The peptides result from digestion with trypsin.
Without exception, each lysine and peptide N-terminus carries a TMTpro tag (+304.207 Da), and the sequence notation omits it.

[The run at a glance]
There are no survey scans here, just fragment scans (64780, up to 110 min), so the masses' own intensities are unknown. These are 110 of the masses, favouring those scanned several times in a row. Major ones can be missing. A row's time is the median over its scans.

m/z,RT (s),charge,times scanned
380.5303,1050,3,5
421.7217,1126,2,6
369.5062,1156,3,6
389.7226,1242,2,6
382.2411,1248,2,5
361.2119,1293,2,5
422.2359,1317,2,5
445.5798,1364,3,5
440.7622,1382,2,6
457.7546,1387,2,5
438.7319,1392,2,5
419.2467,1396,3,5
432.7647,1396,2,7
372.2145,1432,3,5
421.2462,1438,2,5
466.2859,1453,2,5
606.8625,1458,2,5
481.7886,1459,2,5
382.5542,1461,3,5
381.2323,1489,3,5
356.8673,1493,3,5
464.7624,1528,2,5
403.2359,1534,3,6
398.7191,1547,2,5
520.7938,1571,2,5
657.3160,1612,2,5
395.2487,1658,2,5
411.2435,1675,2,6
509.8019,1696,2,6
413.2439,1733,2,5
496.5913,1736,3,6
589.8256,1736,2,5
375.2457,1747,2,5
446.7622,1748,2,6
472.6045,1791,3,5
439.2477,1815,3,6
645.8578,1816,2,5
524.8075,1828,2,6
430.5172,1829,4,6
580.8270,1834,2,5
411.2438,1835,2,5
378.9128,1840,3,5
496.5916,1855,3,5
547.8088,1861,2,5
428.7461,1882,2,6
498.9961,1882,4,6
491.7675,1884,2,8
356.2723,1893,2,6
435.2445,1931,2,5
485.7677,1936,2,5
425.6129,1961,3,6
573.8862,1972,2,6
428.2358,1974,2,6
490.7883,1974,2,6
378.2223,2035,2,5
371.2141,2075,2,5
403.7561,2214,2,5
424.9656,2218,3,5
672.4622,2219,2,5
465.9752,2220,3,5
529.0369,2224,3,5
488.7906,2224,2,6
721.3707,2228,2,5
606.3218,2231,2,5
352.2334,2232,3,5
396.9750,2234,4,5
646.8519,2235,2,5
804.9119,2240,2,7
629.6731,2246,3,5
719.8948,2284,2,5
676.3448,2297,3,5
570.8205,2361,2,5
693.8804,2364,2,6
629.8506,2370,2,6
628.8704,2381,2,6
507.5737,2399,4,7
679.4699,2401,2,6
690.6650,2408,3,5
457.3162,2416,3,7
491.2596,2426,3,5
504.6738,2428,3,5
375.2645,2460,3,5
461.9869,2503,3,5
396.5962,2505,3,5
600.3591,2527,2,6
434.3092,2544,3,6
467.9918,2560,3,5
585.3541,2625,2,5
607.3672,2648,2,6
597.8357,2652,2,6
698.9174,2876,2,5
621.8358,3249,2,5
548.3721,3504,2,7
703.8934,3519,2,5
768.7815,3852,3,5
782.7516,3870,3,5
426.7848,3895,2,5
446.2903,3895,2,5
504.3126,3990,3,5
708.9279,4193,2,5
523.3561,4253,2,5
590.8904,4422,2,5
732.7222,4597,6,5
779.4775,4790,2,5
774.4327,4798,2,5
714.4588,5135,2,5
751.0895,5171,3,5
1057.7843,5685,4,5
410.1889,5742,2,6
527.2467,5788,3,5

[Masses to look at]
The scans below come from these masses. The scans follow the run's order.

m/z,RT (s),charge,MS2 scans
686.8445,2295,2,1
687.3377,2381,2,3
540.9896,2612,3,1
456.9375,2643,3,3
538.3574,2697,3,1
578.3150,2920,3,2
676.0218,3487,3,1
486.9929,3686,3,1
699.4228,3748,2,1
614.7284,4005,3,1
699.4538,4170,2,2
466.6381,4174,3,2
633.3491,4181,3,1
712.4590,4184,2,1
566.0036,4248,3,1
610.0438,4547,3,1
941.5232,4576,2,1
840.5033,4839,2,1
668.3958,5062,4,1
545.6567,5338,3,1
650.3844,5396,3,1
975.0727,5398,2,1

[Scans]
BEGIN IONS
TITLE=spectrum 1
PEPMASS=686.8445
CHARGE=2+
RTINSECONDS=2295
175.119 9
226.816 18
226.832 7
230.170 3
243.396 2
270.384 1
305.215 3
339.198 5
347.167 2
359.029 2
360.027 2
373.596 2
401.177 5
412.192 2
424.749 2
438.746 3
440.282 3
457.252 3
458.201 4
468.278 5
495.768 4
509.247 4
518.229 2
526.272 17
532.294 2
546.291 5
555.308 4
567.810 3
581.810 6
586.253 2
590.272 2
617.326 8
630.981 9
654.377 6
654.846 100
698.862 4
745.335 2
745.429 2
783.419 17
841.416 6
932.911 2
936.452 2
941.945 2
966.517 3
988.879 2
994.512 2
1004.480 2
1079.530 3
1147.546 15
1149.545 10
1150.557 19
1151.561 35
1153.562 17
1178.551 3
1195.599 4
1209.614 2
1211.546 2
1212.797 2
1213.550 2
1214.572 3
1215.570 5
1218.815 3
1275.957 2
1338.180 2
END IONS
Ions assigned:
175.12 → y1
305.22 → tag ion
401.18 → y7-NH3^2
440.28 → a1
468.28 → b1
526.27 → y5-CH4SO
555.31 → b2
590.27 → y5
654.38 → b3
654.85 → precursor-CH4SO^2
783.42 → b4
841.42 → y8-CH4SO
966.52 → a6
994.51 → b6
Proposed peptide: YSVEPNGM[Oxidation]R, highly likely, 90%

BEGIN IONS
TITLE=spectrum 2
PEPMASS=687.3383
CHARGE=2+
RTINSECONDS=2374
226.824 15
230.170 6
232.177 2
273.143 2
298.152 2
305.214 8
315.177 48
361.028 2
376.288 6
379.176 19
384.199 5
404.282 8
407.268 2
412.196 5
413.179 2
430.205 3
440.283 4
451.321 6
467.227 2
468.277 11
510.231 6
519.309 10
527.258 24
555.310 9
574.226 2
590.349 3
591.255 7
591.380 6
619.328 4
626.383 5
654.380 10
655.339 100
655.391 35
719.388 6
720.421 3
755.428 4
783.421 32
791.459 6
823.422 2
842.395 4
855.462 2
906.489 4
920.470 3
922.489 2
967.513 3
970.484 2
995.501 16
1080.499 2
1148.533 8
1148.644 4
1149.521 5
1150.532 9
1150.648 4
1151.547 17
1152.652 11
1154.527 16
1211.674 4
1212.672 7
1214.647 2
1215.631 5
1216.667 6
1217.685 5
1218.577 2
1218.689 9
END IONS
Against scan 1, the neutral mass is about 0.99 Da heavier. Recurring here: that scan's b1, b2, b3 and b4. Moved by the same mass: that scan's b6 to 995.50, y5 to 591.26.
Ions assigned:
305.21 → tag ion
315.18 → y3-CH4SO
379.18 → y3
430.21 → y4-CH4SO
440.28 → a1
468.28 → b1
527.26 → y5-CH4SO
555.31 → b2
574.23 → y5-NH3
591.26 → y5
626.38 → a3
654.38 → b3
655.34 → precursor-CH4SO^2
755.43 → a4
783.42 → b4
842.40 → y8-CH4SO
995.50 → b6
Proposed peptide: YSVEPN[Deamidated]GM[Oxidation]R, almost certain, 98%

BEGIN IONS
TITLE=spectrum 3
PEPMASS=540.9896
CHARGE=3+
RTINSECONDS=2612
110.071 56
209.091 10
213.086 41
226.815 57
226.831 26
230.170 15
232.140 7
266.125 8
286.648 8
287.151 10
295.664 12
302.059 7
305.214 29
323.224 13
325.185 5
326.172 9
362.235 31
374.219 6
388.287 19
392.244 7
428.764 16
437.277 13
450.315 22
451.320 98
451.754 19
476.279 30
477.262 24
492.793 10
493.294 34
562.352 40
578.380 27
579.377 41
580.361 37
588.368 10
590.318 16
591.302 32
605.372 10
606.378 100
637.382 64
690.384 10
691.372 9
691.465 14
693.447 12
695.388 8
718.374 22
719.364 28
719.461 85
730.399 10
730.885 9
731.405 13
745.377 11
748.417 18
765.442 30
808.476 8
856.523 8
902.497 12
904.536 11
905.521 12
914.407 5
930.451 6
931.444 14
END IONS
Ions assigned:
110.07 → immonium H
266.13 → internal HQ
305.21 → tag ion
374.22 → y4-H2O^2
392.24 → b1
428.76 → b5^2
451.32 → y1
451.75 → y5^2
492.79 → b6^2
493.29 → b2
562.35 → y2-H2O
578.38 → a3
580.36 → y2
588.37 → b3-H2O
606.38 → b3
637.38 → y3
691.47 → a4
719.46 → b4
748.42 → y4-NH3
765.44 → y4
856.52 → b5
902.50 → y5
Proposed peptide: STLIHQGEK, almost certain, 99%

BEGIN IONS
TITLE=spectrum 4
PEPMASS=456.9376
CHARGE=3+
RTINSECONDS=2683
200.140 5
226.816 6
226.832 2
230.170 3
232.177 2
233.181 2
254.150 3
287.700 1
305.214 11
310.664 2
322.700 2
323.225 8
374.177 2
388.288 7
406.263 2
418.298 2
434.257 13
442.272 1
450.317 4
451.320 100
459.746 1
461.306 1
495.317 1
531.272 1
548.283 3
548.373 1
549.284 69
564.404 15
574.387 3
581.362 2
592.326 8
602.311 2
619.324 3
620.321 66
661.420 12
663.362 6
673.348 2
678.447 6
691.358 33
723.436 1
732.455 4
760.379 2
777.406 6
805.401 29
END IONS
Ions assigned:
305.21 → tag ion
406.26 → a1
434.26 → b1
451.32 → y1
531.27 → b2-H2O
549.28 → b2
564.40 → y2
592.33 → a3
602.31 → b3-H2O
620.32 → b3
661.42 → y3-NH3
663.36 → a4
673.35 → b4-H2O
678.45 → y3
691.36 → b4
732.46 → y4-NH3
777.41 → a5
805.40 → b5
Proposed peptide: EN[Deamidated]AANIK, almost certain, 99%

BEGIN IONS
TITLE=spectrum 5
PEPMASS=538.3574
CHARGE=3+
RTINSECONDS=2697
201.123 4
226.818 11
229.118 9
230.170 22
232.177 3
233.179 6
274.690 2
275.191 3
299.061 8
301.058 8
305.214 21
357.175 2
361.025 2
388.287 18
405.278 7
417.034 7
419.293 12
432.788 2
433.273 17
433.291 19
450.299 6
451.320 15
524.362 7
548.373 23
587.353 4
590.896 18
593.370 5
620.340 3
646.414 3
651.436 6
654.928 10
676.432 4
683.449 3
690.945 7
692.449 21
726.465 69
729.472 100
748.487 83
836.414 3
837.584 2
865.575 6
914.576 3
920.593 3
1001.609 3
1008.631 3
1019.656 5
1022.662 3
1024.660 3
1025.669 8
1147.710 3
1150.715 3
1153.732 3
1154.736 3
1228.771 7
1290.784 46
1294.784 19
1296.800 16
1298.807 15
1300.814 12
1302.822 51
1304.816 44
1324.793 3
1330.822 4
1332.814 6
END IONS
Ions assigned:
274.69 → y2^2
305.21 → tag ion
405.28 → a2
433.27 → b2
433.29 → b3^2
451.32 → y1
548.37 → y2
590.90 → y5^2
748.49 → y4
837.58 → a3
865.58 → b3
Proposed peptide: GAKISPK, highly likely, 95%

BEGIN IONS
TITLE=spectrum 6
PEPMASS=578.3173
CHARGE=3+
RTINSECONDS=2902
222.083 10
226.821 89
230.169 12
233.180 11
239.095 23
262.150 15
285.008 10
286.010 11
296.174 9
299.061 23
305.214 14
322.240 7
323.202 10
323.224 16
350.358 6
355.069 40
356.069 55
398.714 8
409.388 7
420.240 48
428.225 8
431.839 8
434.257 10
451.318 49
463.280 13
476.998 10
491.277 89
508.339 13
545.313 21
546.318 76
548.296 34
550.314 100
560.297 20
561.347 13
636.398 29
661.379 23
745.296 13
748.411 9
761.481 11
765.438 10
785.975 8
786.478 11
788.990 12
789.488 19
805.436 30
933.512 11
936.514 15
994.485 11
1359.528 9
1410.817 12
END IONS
Ions assigned:
305.21 → tag ion
420.24 → b1
451.32 → y1
548.30 → b2
636.40 → y4
661.38 → b3
748.41 → b4
765.44 → y5
805.44 → b5
Proposed peptide: DQISGYEGGAK, almost certain, 99%

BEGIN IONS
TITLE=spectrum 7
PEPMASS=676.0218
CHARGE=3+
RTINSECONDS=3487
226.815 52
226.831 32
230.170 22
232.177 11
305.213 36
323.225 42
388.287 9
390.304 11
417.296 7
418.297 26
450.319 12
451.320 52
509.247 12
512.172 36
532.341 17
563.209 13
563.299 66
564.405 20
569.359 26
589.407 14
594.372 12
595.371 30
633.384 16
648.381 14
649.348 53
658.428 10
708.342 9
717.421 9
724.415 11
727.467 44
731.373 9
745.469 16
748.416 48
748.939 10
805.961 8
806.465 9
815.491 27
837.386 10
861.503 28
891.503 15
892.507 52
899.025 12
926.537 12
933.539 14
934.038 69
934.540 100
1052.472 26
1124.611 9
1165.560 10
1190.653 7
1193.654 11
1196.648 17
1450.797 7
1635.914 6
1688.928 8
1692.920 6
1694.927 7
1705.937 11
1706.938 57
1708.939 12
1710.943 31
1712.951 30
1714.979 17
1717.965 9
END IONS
Ions assigned:
305.21 → tag ion
509.25 → y5
649.35 → b3
708.34 → y7
748.42 → b4
837.39 → y8
861.50 → b5
1052.47 → y11
1165.56 → y12
Proposed peptide: SQEVLIGSAEQAGGGYR, highly likely, 90%

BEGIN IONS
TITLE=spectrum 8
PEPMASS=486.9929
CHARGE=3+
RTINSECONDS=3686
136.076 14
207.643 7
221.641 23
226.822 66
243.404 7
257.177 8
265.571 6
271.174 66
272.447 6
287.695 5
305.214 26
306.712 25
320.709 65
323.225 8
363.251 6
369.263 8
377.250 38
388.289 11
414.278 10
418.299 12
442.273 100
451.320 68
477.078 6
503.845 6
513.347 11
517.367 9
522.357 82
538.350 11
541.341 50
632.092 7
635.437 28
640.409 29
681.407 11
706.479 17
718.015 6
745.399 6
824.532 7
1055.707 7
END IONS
Ions assigned:
221.64 → b1^2
271.17 → b2^2
305.21 → tag ion
320.71 → b3^2
377.25 → b4^2
414.28 → a1
442.27 → b1
451.32 → y1
513.35 → a2
522.36 → y2
541.34 → b2
635.44 → y3
640.41 → b3
706.48 → y4
824.53 → b5
Proposed peptide: HVVLAIAK, almost certain, 99%

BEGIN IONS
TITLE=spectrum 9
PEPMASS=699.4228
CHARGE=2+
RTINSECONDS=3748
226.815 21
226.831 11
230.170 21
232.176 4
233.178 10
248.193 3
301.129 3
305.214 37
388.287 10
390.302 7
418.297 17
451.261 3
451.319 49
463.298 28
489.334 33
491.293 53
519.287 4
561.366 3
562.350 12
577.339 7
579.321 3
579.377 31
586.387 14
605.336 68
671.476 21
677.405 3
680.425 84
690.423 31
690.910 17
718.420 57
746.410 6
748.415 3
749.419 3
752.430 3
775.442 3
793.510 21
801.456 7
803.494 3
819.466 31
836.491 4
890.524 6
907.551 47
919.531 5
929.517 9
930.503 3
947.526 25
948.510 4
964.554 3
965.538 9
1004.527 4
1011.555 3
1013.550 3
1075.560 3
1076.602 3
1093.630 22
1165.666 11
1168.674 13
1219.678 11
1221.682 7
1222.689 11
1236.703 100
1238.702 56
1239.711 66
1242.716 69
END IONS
Ions assigned: -
Proposed peptide: not identified

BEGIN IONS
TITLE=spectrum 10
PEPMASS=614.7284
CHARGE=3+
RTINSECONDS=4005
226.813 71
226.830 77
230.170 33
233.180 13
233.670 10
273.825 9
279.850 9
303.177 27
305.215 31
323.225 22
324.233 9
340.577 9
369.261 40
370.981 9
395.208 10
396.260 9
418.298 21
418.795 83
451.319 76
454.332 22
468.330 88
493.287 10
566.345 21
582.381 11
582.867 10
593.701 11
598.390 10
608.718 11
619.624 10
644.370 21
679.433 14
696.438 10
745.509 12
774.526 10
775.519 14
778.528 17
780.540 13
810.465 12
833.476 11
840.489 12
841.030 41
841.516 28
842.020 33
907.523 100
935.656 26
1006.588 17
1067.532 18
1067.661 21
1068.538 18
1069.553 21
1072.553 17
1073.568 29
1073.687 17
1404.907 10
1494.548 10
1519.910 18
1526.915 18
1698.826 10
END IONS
Ions assigned:
303.18 → y5^3
305.22 → tag ion
369.26 → b1^2
418.80 → b2^2
451.32 → y1
468.33 → b3^2
566.35 → y2
582.38 → b5^2
608.72 → precursor-H2O^3
679.43 → y3
696.44 → b7^2
810.47 → y4
907.52 → y5
935.66 → b3
1006.59 → y6
Proposed peptide: KVVPMLDK, almost certain, 99%

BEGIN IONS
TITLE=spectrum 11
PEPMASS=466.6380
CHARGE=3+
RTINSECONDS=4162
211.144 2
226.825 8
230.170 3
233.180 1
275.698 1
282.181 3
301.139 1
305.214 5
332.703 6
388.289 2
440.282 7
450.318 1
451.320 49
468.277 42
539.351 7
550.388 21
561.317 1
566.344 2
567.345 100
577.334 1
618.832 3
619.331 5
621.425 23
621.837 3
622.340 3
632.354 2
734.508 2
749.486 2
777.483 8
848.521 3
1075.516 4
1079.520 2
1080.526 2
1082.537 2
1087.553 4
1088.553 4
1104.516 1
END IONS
Ions assigned:
211.14 → internal PI
275.70 → y2^2
282.18 → internal PIA
305.21 → tag ion
440.28 → a1
451.32 → y1
468.28 → b1
539.35 → a2
550.39 → y2
567.35 → b2
621.43 → y3
734.51 → y4
749.49 → a4
777.48 → b4
848.52 → b5
Proposed peptide: YVPIAVK, almost certain, 99%

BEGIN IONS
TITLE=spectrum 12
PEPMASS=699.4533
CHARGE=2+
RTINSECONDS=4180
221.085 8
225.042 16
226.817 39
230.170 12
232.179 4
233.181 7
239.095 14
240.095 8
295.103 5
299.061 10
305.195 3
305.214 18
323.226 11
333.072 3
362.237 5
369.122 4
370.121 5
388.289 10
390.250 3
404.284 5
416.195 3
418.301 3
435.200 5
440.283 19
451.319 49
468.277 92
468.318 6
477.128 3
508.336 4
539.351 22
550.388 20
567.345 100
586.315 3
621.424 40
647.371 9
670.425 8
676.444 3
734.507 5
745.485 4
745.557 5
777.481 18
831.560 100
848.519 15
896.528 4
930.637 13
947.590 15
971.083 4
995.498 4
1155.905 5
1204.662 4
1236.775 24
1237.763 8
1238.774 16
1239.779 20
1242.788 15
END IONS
The same neutral mass as scan 11, at another charge and at about the same time. The peaks in common include scan 11's b1, b2, b4, b5, y1, y2, y3 and y4.
Ions assigned:
305.21 → tag ion
440.28 → a1
451.32 → y1
468.28 → b1
539.35 → a2
550.39 → y2
567.35 → b2
621.42 → y3
734.51 → y4
777.48 → b4
831.56 → y5
848.52 → b5
930.64 → y6
947.59 → b6
Proposed peptide: YVPIAVK, almost certain, 99%

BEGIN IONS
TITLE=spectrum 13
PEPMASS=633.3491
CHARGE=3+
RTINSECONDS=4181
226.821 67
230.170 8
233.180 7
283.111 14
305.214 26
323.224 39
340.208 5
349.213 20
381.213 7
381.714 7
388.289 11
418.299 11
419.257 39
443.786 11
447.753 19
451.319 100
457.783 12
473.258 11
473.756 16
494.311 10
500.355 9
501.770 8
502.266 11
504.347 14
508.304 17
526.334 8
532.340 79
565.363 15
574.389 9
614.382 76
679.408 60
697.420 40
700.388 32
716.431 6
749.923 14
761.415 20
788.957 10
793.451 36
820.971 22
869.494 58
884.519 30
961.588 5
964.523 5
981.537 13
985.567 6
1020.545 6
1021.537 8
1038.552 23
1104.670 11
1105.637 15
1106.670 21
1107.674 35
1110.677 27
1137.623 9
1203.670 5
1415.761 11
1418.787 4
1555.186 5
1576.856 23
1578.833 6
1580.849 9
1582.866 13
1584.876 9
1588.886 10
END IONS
Ions assigned:
305.21 → tag ion
349.21 → y3-CH4SO^2
381.21 → y3^2
419.26 → b1
451.32 → y1
504.35 → a2
532.34 → b2
614.38 → y2
679.41 → b3
697.42 → y3-CH4SO
761.42 → y3
793.45 → b4
981.54 → b6
1020.55 → b7-H2O
1038.55 → b7
1137.62 → b8
Proposed peptide: NLFNTSGVM[Oxidation]YK, almost certain, 99%

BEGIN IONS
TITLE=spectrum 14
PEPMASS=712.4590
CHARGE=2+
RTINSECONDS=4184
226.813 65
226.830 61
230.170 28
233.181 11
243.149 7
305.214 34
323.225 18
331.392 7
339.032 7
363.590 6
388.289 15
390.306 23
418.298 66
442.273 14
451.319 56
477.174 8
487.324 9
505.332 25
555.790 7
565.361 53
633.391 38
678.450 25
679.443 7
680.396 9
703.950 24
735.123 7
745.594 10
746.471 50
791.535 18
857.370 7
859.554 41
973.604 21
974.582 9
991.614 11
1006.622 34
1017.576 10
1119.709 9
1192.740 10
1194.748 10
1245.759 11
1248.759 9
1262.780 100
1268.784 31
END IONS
Ions assigned:
305.21 → tag ion
390.31 → a1
418.30 → b1
451.32 → y1
487.32 → b2-H2O
505.33 → b2
565.36 → y2
633.39 → b3
678.45 → y3
703.95 → precursor-NH3^2
746.47 → b4
791.54 → y4
859.55 → b5
973.60 → b6
1006.62 → y6
Proposed peptide: ISQLINK, almost certain, 98%

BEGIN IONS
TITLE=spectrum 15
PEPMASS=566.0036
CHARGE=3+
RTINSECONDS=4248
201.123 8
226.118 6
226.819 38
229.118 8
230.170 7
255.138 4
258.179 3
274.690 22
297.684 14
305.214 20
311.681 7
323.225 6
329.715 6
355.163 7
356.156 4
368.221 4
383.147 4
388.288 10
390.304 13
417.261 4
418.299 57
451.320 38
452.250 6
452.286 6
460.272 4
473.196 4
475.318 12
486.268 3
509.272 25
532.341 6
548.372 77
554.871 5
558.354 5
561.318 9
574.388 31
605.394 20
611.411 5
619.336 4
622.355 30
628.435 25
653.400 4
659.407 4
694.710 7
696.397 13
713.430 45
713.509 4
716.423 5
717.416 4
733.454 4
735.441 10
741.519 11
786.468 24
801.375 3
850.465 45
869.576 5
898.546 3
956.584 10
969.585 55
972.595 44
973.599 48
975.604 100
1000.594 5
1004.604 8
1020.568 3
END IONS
Ions assigned:
274.69 → y2^2
305.21 → tag ion
451.32 → y1
452.25 → b1
509.27 → b2
548.37 → y2
558.35 → b3-CH4SO
622.36 → b3
659.41 → y3-NH3
716.42 → y4-NH3
733.45 → y4
735.44 → b4
786.47 → b5-CH4SO
850.47 → b5
1020.57 → b7
Proposed peptide: M[Oxidation]GLLDIGQPK, almost certain, 99%

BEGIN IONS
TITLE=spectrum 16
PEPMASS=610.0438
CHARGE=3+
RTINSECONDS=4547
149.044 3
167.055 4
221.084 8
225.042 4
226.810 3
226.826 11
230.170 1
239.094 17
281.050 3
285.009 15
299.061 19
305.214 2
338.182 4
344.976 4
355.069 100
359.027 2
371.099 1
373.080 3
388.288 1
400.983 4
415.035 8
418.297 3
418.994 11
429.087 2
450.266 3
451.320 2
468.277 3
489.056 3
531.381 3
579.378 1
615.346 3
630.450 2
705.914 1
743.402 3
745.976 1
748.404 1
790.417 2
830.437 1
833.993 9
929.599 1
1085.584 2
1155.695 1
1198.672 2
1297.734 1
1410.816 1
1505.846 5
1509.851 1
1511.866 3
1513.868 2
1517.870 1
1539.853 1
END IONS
Ions assigned:
305.21 → tag ion
338.18 → y2
418.30 → b1
450.27 → y4^2
531.38 → b2
630.45 → b3
705.91 → y9^2
745.98 → b8^2
929.60 → b6
1085.58 → y6
1198.67 → y7
1297.73 → y8
1410.82 → y9
Proposed peptide: LLVLADKEYR, highly likely, 90%

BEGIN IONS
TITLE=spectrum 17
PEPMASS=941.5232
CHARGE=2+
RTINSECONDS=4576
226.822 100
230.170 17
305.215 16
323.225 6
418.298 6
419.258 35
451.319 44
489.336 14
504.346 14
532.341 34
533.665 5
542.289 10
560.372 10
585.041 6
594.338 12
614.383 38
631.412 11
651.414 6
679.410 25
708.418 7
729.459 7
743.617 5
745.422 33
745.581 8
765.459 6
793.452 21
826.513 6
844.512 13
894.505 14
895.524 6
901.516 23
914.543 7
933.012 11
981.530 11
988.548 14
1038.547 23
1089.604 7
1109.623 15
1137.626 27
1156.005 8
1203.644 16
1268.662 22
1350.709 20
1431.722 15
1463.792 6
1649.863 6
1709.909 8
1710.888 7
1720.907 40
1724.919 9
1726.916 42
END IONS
Compared with scan 13, the neutral mass is about 15.99 Da lighter. The peaks in common include that scan's b2, b3, b4, b6, b7, b8, y1 and y2. Shifted by that mass: that scan's y3 to 745.42.
Ions assigned:
305.22 → tag ion
419.26 → b1
451.32 → y1
504.35 → a2
532.34 → b2
614.38 → y2
651.41 → a3
679.41 → b3
745.42 → y3
765.46 → a4
793.45 → b4
894.51 → b5
901.52 → y5
933.01 → precursor-NH3^2
981.53 → b6
988.55 → y6
1038.55 → b7
1089.60 → y7
1109.62 → a8
1137.63 → b8
1203.64 → y8
1268.66 → b9
1350.71 → y9
1431.72 → b10
1463.79 → y10
Proposed peptide: NLFNTSGVMYK, almost certain, 99%

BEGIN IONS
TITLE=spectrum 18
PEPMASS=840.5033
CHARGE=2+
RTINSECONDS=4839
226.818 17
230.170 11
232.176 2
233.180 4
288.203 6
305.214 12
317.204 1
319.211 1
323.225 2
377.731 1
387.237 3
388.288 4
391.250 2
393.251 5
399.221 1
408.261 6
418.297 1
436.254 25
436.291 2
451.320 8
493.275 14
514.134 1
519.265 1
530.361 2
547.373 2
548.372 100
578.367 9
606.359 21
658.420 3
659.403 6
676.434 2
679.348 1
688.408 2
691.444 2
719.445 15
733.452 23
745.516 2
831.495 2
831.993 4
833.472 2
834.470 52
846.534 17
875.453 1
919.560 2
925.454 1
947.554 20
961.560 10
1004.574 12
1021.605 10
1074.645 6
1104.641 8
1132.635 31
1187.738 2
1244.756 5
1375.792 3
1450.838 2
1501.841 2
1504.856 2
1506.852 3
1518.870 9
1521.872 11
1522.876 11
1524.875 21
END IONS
Compared with scan 15, the neutral mass is about 16.00 Da lighter. Recurring here: scan 15's y1, y2 and y4. Shifted by that mass: scan 15's b1 to 436.25, b2 to 493.28, b3 to 606.36, b4 to 719.45, b5 to 834.47.
Ions assigned:
305.21 → tag ion
399.22 → internal GLLD
408.26 → a1
436.25 → b1
451.32 → y1
493.28 → b2
530.36 → y2-H2O
548.37 → y2
578.37 → a3
606.36 → b3
658.42 → y3-H2O
659.40 → y3-NH3
676.43 → y3
691.44 → a4
719.45 → b4
733.45 → y4
831.50 → precursor-H2O^2
831.99 → precursor-NH3^2
834.47 → b5
846.53 → y5
919.56 → a6
947.55 → b6
961.56 → y6
1004.57 → b7
1074.65 → y7
1104.64 → a8
1132.64 → b8
1187.74 → y8
1244.76 → y9
Proposed peptide: MGLLDIGQPK, almost certain, 99%

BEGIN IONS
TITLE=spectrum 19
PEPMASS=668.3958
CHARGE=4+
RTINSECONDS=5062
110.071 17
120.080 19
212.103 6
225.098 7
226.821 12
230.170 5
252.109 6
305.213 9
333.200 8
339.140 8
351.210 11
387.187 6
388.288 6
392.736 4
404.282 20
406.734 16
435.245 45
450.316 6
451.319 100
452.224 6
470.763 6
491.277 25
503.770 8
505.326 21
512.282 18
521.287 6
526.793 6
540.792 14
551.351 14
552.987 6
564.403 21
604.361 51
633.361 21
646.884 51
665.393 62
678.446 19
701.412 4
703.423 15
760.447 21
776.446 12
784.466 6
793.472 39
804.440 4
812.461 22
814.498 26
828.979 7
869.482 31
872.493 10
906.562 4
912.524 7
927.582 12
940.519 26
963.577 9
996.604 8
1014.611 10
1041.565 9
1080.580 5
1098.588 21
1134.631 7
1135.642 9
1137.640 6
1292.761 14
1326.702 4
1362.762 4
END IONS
Ions assigned:
110.07 → immonium H
120.08 → immonium F
225.10 → internal SH
252.11 → internal HN
305.21 → tag ion
339.14 → internal SHN
451.32 → y1
452.22 → internal LSHN
491.28 → b2
505.33 → y6^2
552.99 → y12^3
604.36 → b3
633.36 → b9^2
646.88 → y9^2
701.41 → b4
703.42 → y10^2
760.45 → y11^2
814.50 → b5
828.98 → y12^2
872.49 → y13^2
927.58 → b6
940.52 → b15^2
996.60 → b7-H2O
1014.61 → b7
1292.76 → y9
Proposed peptide: ADLPLLSHNLPADFAALRK, almost certain, 98%

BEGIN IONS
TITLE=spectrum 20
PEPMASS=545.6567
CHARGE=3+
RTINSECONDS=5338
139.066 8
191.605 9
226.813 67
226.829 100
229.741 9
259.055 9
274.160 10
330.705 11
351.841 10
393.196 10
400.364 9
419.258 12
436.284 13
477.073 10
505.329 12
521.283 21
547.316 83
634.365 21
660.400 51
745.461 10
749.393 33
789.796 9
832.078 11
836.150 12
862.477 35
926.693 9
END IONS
Ions assigned:
419.26 → b1
521.28 → y4
547.32 → b2
634.37 → y5
660.40 → b3
749.39 → y6
862.48 → y7
Proposed peptide: NQLILDIFAQR, almost certain, 99%

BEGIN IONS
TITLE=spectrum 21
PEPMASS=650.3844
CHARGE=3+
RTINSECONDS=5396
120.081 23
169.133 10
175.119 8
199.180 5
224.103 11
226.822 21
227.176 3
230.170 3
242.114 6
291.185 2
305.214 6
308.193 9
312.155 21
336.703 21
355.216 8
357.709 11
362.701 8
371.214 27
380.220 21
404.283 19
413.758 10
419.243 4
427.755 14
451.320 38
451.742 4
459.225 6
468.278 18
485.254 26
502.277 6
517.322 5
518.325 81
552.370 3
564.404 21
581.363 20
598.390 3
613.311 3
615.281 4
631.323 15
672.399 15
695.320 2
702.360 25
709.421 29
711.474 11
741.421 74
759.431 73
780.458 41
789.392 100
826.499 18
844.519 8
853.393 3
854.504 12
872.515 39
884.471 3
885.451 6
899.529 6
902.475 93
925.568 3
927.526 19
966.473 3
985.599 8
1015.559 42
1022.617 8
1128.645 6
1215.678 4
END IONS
Ions assigned:
120.08 → immonium F
305.21 → tag ion
312.16 → internal PVD
451.32 → y1
459.23 → internal FPVD
468.28 → b1
564.40 → y2
581.36 → b2
709.42 → b3
711.47 → y3
780.46 → b4
826.50 → y4
899.53 → a5
925.57 → y5
927.53 → b5
1022.62 → y6
Proposed peptide: YLQAFPVDFIK, almost certain, 99%
Probably co-isolated: VNPGSIILSAEM[Oxidation]MLR (3+, m/z 651.03): y1 175.12, y3 419.24, b2 518.33, b4 672.40, y5 695.32, b5 759.43, y7 853.39, b6 872.52, y8 966.47, b7 985.60

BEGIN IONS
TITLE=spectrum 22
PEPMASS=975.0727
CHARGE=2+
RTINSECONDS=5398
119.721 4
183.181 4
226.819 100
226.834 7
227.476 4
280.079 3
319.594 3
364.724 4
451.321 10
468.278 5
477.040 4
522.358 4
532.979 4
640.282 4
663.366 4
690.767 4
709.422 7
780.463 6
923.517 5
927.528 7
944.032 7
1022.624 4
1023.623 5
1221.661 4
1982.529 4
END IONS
Same neutral mass as scan 21, in a different charge state and at about the same time. The peaks in common include that scan's b1, b3, b4, b5, y1 and y6.
Ions assigned:
451.32 → y1
468.28 → b1
709.42 → b3
780.46 → b4
927.53 → b5
1022.62 → y6
1023.62 → y6 iso1
1221.66 → b8-NH3
Proposed peptide: YLQAFPVDFIK, almost certain, 99%

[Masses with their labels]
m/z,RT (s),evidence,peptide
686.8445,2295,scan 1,YSVEPNGM[Oxidation]R
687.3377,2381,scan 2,YSVEPN[Deamidated]GM[Oxidation]R
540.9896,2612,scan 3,STLIHQGEK
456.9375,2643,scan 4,EN[Deamidated]AANIK
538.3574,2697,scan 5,GAKISPK
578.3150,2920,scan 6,DQISGYEGGAK
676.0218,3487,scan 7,SQEVLIGSAEQAGGGYR
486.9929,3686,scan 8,HVVLAIAK
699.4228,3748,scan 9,unassigned
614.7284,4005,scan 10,KVVPMLDK
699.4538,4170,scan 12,YVPIAVK
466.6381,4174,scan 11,YVPIAVK
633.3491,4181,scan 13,NLFNTSGVM[Oxidation]YK
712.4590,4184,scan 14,ISQLINK
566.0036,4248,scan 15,M[Oxidation]GLLDIGQPK
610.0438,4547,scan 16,LLVLADKEYR
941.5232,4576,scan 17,NLFNTSGVMYK
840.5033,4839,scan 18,MGLLDIGQPK
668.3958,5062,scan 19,ADLPLLSHNLPADFAALRK
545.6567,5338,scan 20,NQLILDIFAQR
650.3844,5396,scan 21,YLQAFPVDFIK
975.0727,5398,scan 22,YLQAFPVDFIK